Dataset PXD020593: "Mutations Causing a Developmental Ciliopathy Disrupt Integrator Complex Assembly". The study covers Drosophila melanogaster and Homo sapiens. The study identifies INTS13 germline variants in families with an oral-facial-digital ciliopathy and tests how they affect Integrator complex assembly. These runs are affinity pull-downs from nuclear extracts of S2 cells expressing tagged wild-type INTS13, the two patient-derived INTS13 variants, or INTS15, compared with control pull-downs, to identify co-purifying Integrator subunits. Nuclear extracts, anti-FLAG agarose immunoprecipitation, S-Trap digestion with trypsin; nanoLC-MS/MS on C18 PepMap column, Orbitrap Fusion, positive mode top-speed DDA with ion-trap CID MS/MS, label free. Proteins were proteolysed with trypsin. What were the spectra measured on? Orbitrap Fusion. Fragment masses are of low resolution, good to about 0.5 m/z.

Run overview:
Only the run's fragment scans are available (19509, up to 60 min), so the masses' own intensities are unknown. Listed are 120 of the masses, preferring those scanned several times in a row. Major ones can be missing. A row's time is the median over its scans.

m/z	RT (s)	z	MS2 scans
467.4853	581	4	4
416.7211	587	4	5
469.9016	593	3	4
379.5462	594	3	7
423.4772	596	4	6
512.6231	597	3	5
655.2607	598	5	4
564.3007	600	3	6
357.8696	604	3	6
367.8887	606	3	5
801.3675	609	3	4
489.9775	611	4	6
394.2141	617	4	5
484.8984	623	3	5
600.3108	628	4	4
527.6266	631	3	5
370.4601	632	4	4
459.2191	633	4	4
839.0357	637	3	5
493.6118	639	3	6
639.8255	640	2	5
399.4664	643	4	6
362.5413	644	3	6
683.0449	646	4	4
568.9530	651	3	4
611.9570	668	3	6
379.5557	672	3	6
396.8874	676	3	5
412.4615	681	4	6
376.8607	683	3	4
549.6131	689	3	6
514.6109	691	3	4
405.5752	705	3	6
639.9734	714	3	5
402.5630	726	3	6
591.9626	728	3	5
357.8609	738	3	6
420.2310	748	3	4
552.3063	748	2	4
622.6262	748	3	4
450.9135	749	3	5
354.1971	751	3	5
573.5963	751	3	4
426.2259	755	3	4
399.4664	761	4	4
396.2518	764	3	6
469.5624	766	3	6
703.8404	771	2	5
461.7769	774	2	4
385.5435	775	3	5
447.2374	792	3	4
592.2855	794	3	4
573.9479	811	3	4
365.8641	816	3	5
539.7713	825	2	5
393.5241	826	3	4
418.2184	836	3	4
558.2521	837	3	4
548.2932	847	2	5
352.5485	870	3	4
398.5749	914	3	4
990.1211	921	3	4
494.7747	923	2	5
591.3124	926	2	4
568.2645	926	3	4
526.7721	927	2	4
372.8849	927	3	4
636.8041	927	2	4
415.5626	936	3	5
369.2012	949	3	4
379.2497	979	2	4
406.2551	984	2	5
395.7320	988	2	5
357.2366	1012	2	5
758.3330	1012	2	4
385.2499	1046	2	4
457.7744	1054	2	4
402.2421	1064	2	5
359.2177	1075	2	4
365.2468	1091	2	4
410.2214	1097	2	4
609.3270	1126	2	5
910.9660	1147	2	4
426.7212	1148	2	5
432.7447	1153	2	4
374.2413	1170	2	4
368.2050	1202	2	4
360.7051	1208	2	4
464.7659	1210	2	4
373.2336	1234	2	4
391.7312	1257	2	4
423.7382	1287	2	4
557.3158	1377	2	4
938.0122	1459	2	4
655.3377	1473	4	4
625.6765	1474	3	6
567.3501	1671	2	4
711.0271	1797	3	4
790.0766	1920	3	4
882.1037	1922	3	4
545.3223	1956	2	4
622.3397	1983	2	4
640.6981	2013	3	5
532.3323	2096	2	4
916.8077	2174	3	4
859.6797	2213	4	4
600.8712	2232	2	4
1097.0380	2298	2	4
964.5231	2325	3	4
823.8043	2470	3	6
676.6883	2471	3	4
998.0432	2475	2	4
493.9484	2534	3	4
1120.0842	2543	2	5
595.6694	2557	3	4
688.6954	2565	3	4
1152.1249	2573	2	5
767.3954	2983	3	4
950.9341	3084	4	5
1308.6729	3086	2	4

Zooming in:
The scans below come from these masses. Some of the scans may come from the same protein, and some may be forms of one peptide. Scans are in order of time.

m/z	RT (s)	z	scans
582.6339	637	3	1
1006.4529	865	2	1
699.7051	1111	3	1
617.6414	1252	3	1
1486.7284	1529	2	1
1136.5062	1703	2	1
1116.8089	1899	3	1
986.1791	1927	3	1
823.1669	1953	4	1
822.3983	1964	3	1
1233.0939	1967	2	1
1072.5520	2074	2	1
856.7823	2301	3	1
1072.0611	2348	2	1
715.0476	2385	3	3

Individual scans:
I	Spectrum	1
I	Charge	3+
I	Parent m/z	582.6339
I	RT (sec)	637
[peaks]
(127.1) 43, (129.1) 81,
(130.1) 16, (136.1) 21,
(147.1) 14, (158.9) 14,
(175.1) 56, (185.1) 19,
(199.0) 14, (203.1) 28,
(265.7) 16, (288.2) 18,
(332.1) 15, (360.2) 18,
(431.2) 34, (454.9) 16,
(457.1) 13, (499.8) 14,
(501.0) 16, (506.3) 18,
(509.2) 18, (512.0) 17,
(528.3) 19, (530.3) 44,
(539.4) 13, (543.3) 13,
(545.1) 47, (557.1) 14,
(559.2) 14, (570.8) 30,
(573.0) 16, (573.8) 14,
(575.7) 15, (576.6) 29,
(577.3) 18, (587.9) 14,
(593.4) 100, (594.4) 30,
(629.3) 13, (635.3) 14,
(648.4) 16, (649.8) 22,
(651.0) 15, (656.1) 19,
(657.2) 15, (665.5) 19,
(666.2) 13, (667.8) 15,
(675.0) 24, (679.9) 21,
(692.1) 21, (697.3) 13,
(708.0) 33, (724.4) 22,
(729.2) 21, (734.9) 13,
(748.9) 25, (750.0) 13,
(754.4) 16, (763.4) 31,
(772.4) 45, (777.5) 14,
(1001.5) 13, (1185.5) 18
ID: AMETQPSKEDVVAGKR
Estimated probability: 99%
Not ruled out: none
Labelled peaks: y1+ +R (175.1), y3+ +GK (360.2), y4+ +A (431.2), y5+ +V (530.3), y5++ (265.7), y6+ +V (629.3), y9+ +KED (1001.5), y10++ +S (545.1), y11+ +P (1185.5), y11++ (593.4), y13++ +TQ (708.0), y14++ +E (772.4), b2+ +AM (203.1), b3+ +E (332.1), b2-H2O+ (185.1), b5-H2O+ (543.3), b15-H2O++ (777.5), b10++ or y15+++ (559.2)

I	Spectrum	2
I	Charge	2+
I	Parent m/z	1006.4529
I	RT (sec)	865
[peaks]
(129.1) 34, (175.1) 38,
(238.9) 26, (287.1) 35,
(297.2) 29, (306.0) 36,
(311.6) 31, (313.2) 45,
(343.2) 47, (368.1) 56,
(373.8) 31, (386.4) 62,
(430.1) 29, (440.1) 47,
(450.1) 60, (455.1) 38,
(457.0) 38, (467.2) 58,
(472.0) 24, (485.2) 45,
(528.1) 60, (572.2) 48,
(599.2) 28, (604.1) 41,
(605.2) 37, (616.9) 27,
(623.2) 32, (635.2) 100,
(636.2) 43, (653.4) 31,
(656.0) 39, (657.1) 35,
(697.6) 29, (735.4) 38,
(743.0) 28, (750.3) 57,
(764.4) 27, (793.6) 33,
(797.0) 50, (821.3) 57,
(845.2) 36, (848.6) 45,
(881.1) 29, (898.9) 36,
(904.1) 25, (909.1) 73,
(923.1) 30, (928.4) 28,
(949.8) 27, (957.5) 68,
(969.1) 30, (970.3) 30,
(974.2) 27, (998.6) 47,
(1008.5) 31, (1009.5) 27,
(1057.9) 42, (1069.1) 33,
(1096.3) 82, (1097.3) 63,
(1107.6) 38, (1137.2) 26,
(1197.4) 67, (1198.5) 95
ID: AAVGSVSDGATSSTADGQSGMR
Estimated probability: 99%
Not ruled out: none
Labelled peaks: y1+ +R (175.1), y2+ +M (306.0), y4+ +SG (450.1), y6+ +GQ (635.2), y7+ +D (750.3), y8+ +A (821.3), y11+ +SST (1096.3), y12+ +T (1197.4), y12++ (599.2), y16++ (764.4), b6+ (485.2), b7+ +S (572.2), b5-H2O+ (368.1), b6-H2O+ (467.2), y6+ 13C (636.2), y11+ 13C (1097.3)

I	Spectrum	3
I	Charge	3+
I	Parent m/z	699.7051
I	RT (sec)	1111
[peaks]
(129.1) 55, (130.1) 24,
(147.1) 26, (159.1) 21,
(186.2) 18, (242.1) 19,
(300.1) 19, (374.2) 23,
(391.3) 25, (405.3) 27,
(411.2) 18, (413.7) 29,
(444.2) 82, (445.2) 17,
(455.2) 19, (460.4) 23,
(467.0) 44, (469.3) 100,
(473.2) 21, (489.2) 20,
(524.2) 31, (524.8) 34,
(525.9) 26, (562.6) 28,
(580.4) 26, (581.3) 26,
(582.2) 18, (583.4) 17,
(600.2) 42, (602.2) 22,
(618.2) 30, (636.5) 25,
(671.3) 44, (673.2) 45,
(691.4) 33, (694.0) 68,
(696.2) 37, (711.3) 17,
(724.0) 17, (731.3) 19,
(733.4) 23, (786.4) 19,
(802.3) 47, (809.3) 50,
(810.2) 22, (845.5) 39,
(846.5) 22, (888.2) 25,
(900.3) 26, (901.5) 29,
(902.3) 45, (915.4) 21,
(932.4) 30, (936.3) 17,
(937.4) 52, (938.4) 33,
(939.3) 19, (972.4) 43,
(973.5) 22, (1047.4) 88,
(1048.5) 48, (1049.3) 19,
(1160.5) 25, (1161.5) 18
ID: KAHVMEIQLN[Deamidated]GGSIEDKVK
Estimated probability: 99%
Not ruled out: none
Labelled peaks: y1+ +K (147.1), y3+ +KV (374.2), y4+ +D (489.2), y5+ +E (618.2), y6+ +I (731.3), y9+ +GGS (932.4), y9++ (467.0), y10+ +N[Deamidated] (1047.4), y10++ (524.2), y11+ +L (1160.5), b6+ (696.2), b7+ +I (809.3), b7++ (405.3), b8+ +Q (937.4), b8++ (469.3), y9-NH3+ (915.4), parent-H2O+++ (694.0), b7+ 13C (810.2), b8+ 13C (938.4), y10+ 13C (1048.5), y11+ 13C (1161.5)

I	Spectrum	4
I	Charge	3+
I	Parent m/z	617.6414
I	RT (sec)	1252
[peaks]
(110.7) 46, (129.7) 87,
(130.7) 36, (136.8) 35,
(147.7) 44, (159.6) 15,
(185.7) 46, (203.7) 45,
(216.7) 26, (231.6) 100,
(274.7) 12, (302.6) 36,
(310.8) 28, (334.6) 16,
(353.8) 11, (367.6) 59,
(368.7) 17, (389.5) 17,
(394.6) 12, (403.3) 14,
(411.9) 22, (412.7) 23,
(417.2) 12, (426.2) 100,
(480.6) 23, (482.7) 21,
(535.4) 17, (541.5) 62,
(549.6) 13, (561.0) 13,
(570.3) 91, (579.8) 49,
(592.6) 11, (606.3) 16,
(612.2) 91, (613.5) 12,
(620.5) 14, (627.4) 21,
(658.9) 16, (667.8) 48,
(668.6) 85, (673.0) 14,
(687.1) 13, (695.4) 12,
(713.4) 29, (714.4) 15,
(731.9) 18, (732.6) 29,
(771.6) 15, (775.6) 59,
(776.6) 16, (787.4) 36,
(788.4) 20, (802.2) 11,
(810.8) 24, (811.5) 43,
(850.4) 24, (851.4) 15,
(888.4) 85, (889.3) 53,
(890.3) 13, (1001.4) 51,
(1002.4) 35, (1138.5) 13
ID: DDASKPVHLTC[Carbamidomethyl]FIGYK
Estimated probability: 99%
Not ruled out: none
Labelled peaks: y4+ (480.6), y5+ +F (627.4), y6+ +C[Carbamidomethyl] (787.4), y7+ +T (888.4), y8+ +L (1001.4), y9+ +H (1138.5), y11++ +PV (667.8), y12++ +K (731.9), y13++ +S (775.6), y14++ +A (810.8), b7+ (713.4), b8+ +H (850.4), b14++ (771.6), y9-H2O++ (561.0), y11-H2O++ (658.9), y14-H2O++ (802.2), b7-H2O+ (695.4), b7+ 13C (714.4), y6+ 13C (788.4), b8+ 13C (851.4), y7+ 13C (889.3), y8+ 13C (1002.4)

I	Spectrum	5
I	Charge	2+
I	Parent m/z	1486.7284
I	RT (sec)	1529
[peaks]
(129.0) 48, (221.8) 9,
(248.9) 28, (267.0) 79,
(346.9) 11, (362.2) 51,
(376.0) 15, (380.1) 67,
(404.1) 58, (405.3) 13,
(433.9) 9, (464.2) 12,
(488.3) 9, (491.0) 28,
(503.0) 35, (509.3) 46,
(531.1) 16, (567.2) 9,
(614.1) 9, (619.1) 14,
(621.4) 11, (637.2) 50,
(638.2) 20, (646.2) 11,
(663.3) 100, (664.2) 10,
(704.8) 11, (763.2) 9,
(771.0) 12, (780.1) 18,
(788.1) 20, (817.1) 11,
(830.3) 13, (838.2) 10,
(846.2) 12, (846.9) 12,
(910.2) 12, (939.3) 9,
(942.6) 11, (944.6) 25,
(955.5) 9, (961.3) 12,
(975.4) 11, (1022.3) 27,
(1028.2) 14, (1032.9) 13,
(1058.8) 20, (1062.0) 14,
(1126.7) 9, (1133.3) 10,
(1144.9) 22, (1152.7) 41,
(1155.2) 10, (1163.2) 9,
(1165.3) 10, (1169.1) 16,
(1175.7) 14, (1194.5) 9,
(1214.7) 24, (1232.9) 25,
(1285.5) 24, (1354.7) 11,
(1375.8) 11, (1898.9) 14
ID: EHLEKPIQVSNVFGQDEMIDC[Carbamidomethyl]VGVTK
Estimated probability: 90%
Not ruled out: none
Labelled peaks: y4+ (404.1), y6+ +C[Carbamidomethyl]V (663.3), y9+ +MID (1022.3), y17+ (1898.9), b2+ +EH (267.0), b3+ +L (380.1), b4+ +E (509.3), b5+ +K (637.2), b8+ +PIQ (975.4), y1-H2O+ (129.0), y6-NH3+ (646.2), b2-H2O+ (248.9), b3-H2O+ (362.2), b4-H2O+ (491.0), b5-H2O+ (619.1), b7-NH3+ (830.3), b5+ 13C (638.2), y6+ 13C (664.2)

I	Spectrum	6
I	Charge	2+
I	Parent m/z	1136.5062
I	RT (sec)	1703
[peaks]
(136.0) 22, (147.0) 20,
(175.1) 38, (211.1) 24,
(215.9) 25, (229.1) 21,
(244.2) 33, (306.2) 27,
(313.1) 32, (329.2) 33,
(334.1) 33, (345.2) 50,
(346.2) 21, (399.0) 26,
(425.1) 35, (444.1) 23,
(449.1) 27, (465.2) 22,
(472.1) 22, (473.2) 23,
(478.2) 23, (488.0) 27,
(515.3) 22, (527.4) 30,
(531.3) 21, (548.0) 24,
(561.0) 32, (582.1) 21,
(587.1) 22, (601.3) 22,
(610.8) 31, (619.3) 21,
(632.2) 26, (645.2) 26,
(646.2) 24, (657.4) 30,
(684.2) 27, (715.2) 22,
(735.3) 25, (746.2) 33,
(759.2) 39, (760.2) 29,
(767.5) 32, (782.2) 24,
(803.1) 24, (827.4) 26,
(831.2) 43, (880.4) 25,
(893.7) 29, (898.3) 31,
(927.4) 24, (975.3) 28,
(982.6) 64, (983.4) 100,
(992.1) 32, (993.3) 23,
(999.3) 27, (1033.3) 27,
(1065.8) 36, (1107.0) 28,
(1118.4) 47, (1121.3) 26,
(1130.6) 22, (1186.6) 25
ID: FWDNTLAGMDETSSDSGLTPK
Estimated probability: 99%
Not ruled out: none
Labelled peaks: y1+ +K (147.0), y2+ +P (244.2), y3+ +T (345.2), y5+ +GL (515.3), y10+ (992.1), y11+ +E (1121.3), y13++ +MD (684.2), b2+ +FW (334.1), b3+ +D (449.1), b6-H2O+ (759.2), b7-NH3+ (831.2), a2+ (306.2), y10+ 13C (993.3)

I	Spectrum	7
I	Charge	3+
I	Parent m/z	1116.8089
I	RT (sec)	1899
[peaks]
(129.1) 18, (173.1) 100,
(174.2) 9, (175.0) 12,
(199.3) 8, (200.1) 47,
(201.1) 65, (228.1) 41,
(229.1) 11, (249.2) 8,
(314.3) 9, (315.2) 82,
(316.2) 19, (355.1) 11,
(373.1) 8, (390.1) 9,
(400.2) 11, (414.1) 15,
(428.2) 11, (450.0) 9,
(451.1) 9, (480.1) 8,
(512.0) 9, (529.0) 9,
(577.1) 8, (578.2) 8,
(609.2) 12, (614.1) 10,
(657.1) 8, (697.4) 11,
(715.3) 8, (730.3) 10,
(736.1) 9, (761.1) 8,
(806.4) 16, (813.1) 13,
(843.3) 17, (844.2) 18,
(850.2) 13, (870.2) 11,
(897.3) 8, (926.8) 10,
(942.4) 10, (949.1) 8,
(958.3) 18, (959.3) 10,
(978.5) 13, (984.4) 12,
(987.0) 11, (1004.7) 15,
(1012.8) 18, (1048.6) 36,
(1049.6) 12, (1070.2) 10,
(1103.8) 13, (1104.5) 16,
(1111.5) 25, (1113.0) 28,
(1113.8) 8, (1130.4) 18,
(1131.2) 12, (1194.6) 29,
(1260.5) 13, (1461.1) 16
ID: TVNLGEDTMYEAGDLEHLDDGDDSFSAFER
Estimated probability: 99%
Not ruled out: none
Labelled peaks: y1+ +R (175.0), y5+ (609.2), y7+ +SF (843.3), y8+ +D (958.3), y8++ (480.1), y10+ +GD (1130.4), y16++ (926.8), y17++ +D (984.4), y19++ +AG (1048.6), y20++ +E (1113.0), y21++ +Y (1194.6), y22++ +M (1260.5), y26++ (1461.1), b2+ +TV (201.1), b3+ +N (315.2), b4+ +L (428.2), a2+ (173.1), a4+ (400.2), y15++ or b16++ (870.2), y8+ 13C (959.3), y10+ 13C (1131.2)

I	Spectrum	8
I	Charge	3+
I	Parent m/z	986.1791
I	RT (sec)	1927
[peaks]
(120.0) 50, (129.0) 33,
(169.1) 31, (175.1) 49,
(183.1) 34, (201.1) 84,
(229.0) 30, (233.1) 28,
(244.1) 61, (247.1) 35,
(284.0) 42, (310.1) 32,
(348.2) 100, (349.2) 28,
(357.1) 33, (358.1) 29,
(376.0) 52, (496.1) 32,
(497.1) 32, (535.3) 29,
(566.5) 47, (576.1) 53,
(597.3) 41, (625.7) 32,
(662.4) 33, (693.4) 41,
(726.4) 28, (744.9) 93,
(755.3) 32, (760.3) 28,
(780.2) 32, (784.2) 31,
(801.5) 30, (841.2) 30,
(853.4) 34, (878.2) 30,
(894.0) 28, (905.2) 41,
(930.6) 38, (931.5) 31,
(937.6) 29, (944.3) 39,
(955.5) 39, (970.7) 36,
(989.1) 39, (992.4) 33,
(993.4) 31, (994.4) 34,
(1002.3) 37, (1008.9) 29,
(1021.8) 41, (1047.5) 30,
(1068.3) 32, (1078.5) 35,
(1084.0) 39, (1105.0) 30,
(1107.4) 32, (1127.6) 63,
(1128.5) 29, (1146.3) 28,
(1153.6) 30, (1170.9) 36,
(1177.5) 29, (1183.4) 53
ID: TIQDKDSPANPLVSNNLASISTLLDSSR
Estimated probability: 35%
Not ruled out: none
Labelled peaks: y1+ +R (175.1), y4++ +DSS (233.1), y10+ (1078.5), y18++ (944.3), b21++ (1084.0), a7+ (760.3), y23-H2O++ or y23-NH3++ (1177.5)

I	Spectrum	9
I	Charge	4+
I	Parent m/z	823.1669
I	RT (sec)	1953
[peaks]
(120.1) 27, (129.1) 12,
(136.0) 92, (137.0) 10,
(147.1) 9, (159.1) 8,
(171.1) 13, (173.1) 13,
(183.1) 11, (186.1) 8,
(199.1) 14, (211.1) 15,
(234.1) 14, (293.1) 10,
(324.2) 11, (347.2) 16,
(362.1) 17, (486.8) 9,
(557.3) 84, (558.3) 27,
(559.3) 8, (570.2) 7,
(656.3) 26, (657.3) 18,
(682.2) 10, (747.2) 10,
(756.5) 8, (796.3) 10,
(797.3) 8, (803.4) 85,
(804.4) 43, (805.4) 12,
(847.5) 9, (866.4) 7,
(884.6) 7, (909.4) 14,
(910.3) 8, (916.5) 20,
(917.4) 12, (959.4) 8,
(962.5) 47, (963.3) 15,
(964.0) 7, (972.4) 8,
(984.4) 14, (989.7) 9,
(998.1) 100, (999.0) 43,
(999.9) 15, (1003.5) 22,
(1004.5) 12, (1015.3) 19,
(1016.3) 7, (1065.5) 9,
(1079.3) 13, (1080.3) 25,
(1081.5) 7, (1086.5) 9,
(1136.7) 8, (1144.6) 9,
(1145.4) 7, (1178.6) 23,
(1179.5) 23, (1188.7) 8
ID: GKYYAVNIPLRDGMDDDAYESIFVPIISK
Estimated probability: 99%
Not ruled out: none
Labelled peaks: y1+ +K (147.1), y2+ +S (234.1), y3+ +I (347.2), y5+ +PI (557.3), y6+ +V (656.3), y7+ +F (803.4), y8+ +I (916.5), y9+ +S (1003.5), b2+ +GK (186.1), b6+ (682.2), b7+ +N (796.3), b8+ +I (909.4), b17++ (962.5), b18++ +A (998.1), b19++ +Y (1079.3), b21-H2O++ (1178.6), b15++ or y15-H2O++ (847.5), imm. F (120.1), imm. Y (136.0), y5+ 13C (558.3), y7+ 13C (804.4), b8+ 13C (910.3), y8+ 13C (917.4), y9+ 13C (1004.5)

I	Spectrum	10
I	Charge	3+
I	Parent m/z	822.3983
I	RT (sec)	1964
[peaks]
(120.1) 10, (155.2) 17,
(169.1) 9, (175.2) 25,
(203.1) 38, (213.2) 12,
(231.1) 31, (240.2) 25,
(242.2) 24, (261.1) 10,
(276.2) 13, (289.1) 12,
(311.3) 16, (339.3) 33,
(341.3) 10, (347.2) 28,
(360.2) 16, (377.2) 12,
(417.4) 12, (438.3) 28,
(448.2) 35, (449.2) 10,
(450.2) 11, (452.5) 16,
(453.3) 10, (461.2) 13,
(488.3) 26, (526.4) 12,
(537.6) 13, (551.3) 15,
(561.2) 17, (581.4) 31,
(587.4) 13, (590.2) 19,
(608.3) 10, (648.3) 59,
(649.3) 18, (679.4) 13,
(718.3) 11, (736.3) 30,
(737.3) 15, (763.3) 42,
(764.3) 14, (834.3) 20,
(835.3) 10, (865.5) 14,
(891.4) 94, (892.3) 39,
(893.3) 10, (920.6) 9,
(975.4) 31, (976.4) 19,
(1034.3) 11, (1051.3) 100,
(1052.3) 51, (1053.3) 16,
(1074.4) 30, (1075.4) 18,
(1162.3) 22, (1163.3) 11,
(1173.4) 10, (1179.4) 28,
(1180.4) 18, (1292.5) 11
ID: VMETFQPAAVVLQC[Carbamidomethyl]GADSLTGDR
Estimated probability: 99%
Not ruled out: none
Labelled peaks: y1+ +R (175.2), y3+ +GD (347.2), y4+ +T (448.2), y5+ +L (561.2), y6+ +S (648.3), y7+ +D (763.3), y8+ +A (834.3), y9+ +G (891.4), y10+ +C[Carbamidomethyl] (1051.3), y10++ (526.4), y11+ +Q (1179.4), y12+ +L (1292.5), y17++ (865.5), b2+ +VM (231.1), b3+ +E (360.2), b4+ +T (461.2), b5+ +F (608.3), b6+ +Q (736.3), b9+ +PAA (975.4), b10+ +V (1074.4), b11+ +V (1173.4), b11++ (587.4), y10-NH3+ (1034.3), y11-H2O++ (581.4), b6-H2O+ (718.3), a2+ (203.1), y11++ or b5-H2O+ (590.2), imm. F (120.1), y4+ 13C (449.2), y6+ 13C (649.3), b6+ 13C (737.3), y7+ 13C (764.3), y8+ 13C (835.3), y9+ 13C (892.3), b9+ 13C (976.4), y10+ 13C (1052.3), b10+ 13C (1075.4), y11+ 13C (1180.4)

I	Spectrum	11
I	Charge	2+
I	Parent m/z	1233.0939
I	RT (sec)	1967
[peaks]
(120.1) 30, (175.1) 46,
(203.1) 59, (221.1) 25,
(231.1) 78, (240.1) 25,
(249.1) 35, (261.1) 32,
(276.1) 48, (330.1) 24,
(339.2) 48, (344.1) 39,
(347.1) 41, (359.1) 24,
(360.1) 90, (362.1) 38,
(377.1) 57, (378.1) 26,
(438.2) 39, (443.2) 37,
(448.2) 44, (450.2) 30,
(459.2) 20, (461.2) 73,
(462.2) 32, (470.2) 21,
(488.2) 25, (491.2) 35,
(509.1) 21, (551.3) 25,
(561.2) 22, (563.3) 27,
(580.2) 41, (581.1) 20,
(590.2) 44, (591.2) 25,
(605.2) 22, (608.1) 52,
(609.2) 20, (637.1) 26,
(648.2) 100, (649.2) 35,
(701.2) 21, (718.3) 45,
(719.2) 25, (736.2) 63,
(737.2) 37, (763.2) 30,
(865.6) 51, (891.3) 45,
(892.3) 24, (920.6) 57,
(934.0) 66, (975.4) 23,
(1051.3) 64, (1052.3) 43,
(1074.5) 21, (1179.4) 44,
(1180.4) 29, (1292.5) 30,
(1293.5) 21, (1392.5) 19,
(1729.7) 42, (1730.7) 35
The same neutral mass as scan 10, in a different charge state and at about the same time. The peaks in common include that scan's y5+, y6+, y7+, y9+, y10+, y11+, y12+ and y17++.
ID: VMETFQPAAVVLQC[Carbamidomethyl]GADSLTGDR
Estimated probability: 99%
Not ruled out: none
Labelled peaks: y1+ +R (175.1), y3+ +GD (347.1), y4+ +T (448.2), y5+ +L (561.2), y6+ +S (648.2), y7+ +D (763.2), y9+ +GA (891.3), y10+ +C[Carbamidomethyl] (1051.3), y11+ +Q (1179.4), y12+ +L (1292.5), y17+ (1729.7), y17++ (865.6), b2+ +VM (231.1), b3+ +E (360.1), b4+ +T (461.2), b5+ +F (608.1), b6+ +Q (736.2), b9+ +PAA (975.4), b10+ +V (1074.5), y3-NH3+ (330.1), b4-H2O+ (443.2), b6-H2O+ (718.3), a2+ (203.1), a5+ (580.2), b5-H2O+ or y11++ (590.2), imm. F (120.1), b5+ 13C (609.2), y6+ 13C (649.2), b6+ 13C (737.2), y9+ 13C (892.3), y10+ 13C (1052.3), y11+ 13C (1180.4), y12+ 13C (1293.5), y17+ 13C (1730.7)

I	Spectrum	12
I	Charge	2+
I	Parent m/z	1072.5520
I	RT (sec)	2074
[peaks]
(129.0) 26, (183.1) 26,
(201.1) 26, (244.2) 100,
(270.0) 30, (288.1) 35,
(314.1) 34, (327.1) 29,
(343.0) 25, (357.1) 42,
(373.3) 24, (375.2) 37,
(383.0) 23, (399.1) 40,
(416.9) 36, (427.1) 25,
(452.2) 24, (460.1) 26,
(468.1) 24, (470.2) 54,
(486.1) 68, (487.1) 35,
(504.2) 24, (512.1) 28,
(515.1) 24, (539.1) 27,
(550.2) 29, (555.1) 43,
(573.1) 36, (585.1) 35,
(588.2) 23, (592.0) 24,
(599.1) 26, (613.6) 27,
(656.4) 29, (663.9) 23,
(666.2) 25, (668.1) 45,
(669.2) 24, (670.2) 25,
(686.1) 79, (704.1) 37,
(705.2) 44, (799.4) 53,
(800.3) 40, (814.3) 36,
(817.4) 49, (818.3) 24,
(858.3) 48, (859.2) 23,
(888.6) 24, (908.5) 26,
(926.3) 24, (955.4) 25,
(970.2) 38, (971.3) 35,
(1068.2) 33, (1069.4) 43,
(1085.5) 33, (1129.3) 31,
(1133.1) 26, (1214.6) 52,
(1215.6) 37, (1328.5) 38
ID: SSEAESLIIN[Deamidated]GIDSAADLLPK
Estimated probability: 95%
Not ruled out: none
Labelled peaks: y2+ +PK (244.2), y4+ +LL (470.2), y6+ +AD (656.4), y12+ (1214.6), b4+ (375.2), b5+ +E (504.2), b8+ +SLI (817.4), y1-H2O+ (129.0), b5-H2O+ (486.1), b6-H2O+ (573.1), b8-H2O+ (799.4), y3+ or b4-H2O+ (357.1), b8+ 13C (818.3)

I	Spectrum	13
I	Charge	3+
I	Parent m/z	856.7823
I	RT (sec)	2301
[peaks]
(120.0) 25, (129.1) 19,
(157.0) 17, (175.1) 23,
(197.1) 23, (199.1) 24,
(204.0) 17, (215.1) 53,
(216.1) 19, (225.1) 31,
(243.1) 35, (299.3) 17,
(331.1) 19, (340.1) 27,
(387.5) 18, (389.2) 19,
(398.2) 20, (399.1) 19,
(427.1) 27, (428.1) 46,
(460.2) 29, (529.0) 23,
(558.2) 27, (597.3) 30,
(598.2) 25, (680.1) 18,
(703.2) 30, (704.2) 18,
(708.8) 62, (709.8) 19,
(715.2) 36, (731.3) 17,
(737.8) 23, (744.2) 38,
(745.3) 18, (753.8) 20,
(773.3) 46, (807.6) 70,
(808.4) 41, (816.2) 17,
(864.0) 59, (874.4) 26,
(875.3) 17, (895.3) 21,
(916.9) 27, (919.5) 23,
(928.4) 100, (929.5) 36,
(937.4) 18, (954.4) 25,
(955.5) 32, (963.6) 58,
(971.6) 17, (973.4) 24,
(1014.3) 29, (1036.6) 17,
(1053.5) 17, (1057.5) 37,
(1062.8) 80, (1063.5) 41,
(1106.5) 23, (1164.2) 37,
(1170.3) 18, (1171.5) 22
ID: ELDSPTAQLSNLELEAIFHALTR
Estimated probability: 99%
Not ruled out: none
Labelled peaks: y1+ +R (175.1), y3+ +LT (389.2), y4+ +A (460.2), y5+ +H (597.3), y5++ (299.3), y6+ +F (744.2), y8+ +AI (928.4), y9+ +E (1057.5), y14++ (807.6), y15++ +L (864.0), y17++ +AQ (963.6), y19++ +PT (1062.8), y19+++ (708.8), y20++ +S (1106.5), y20+++ (737.8), b2+ +EL (243.1), b9+ (955.5), y1-H2O+ (157.0), b2-H2O+ (225.1), b3-H2O+ (340.1), b4-H2O+ (427.1), b9-H2O+ (937.4), a2+ (215.1), imm. F (120.0), y6+ 13C (745.3), y8+ 13C (929.5)

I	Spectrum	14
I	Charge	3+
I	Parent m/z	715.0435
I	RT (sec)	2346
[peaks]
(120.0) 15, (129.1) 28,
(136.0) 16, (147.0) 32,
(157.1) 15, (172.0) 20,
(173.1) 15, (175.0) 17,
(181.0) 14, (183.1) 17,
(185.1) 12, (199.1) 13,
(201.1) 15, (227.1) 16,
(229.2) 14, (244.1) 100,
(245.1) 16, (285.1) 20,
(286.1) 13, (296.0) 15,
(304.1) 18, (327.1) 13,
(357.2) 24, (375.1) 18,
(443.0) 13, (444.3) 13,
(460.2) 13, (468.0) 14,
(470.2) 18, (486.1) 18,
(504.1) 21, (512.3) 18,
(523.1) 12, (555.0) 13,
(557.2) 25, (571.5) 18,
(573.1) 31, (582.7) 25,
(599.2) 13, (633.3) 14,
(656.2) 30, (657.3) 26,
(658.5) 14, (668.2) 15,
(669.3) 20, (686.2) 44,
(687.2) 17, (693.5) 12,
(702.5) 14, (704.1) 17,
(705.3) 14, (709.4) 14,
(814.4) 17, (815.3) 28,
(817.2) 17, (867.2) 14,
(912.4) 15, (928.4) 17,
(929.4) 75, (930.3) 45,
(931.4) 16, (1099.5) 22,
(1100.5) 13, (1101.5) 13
Relative to scan 12, this peptide measures about 0.98 Da lighter. The peaks in common include scan 12's b4+, b5+, y2+ and y4+.
ID: SSEAESLIINGIDSAADLLPK
Estimated probability: 99%
Not ruled out: none
Labelled peaks: y1+ +K (147.0), y2+ +P (244.1), y3+ +L (357.2), y4+ +L (470.2), y8+ (814.4), y9+ +D (929.4), y11+ +GI (1099.5), b2+ +SS (175.0), b3+ +E (304.1), b4+ +A (375.1), b5+ +E (504.1), b7+ +SL (704.1), b5-H2O+ (486.1), b6-H2O+ (573.1), b7-H2O+ (686.2), y6+ or b13-H2O++ (656.2), b9-H2O+ or y9-NH3+ (912.4), b7-H2O+ 13C (687.2), y11+ 13C (1100.5)

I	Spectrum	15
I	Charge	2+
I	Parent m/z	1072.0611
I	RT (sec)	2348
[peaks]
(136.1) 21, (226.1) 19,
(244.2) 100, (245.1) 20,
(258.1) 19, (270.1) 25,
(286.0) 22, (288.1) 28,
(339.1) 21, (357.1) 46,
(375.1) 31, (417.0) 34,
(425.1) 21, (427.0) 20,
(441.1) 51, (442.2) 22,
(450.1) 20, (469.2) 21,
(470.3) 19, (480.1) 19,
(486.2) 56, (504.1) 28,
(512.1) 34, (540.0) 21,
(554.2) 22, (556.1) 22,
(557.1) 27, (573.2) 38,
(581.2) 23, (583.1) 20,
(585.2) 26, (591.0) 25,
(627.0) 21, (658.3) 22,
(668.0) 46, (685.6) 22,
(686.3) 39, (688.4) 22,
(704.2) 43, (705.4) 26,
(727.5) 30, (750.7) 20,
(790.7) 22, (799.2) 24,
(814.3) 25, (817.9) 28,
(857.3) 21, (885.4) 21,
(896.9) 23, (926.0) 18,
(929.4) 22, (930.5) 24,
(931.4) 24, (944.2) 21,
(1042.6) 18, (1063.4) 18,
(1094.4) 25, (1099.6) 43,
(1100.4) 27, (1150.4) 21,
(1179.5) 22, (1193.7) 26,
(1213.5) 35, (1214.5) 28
The same neutral mass as scan 14, at another charge and at about the same time. The peaks in common include that scan's b4+, b5+, b7+, y2+, y3+, y8+, y9+ and y11+.
ID: SSEAESLIINGIDSAADLLPK
Estimated probability: 99%
Not ruled out: none
Labelled peaks: y2+ +PK (244.2), y3+ +L (357.1), y5+ +DL (585.2), y7+ +AA (727.5), y8+ +S (814.3), y9+ +D (929.4), y10+ +I (1042.6), y11+ +G (1099.6), y12+ +N (1213.5), b4+ (375.1), b5+ +E (504.1), b6+ +S (591.0), b7+ +L (704.2), b9+ +II (930.5), y2-H2O+ (226.1), y3-H2O+ (339.1), b3-H2O+ (286.0), b5-H2O+ (486.2), b6-H2O+ (573.2), b7-H2O+ (686.3), b8-H2O+ (799.2), y11+ 13C (1100.4)

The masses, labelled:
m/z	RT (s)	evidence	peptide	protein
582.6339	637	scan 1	AMETQPSKEDVVAGKR	CG3224
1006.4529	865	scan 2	AAVGSVSDGATSSTADGQSGMR	Blm
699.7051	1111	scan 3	KAHVMEIQLN[Deamidated]GGSIEDKVK	RpL3
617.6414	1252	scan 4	DDASKPVHLTC[Carbamidomethyl]FIGYK	RpL3
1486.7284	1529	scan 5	EHLEKPIQVSNVFGQDEMIDC[Carbamidomethyl]VGVTK	RpL3
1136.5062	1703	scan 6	FWDNTLAGMDETSSDSGLTPK	sip2
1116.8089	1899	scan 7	TVNLGEDTMYEAGDLEHLDDGDDSFSAFER	sip2
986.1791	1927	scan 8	TIQDKDSPANPLVSNNLASISTLLDSSR (only a guess)	Blm, if the peptide is right
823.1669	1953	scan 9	GKYYAVNIPLRDGMDDDAYESIFVPIISK	HDAC1
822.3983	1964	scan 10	VMETFQPAAVVLQC[Carbamidomethyl]GADSLTGDR	HDAC1
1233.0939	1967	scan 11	VMETFQPAAVVLQC[Carbamidomethyl]GADSLTGDR	HDAC1
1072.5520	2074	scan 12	SSEAESLIIN[Deamidated]GIDSAADLLPK	sip2
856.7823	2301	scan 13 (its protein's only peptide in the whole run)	ELDSPTAQLSNLELEAIFHALTR	Rme-8 (rests on one peptide)
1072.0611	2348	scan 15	SSEAESLIINGIDSAADLLPK	sip2
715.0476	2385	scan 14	SSEAESLIINGIDSAADLLPK	sip2

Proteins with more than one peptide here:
- Scans 3, 4 and 5: 3 peptides of Large ribosomal subunit protein uL3 (RpL3, O16797, Drosophila melanogaster). These scans cover residues 35-50, 177-195 and 199-224 of its 416 residues.
- Scans 6, 7, 12, 14 and 15: 3 peptides of LD08056p (sip2, Q7KTL5, Drosophila melanogaster). These scans cover residues 70-99, 179-199 and 548-568 of its 657 residues.
- Scans 9, 10 and 11: 2 peptides of Histone deacetylase HDAC1 (HDAC1, Q94517, Drosophila melanogaster). These scans cover residues 217-268 of its 521 residues.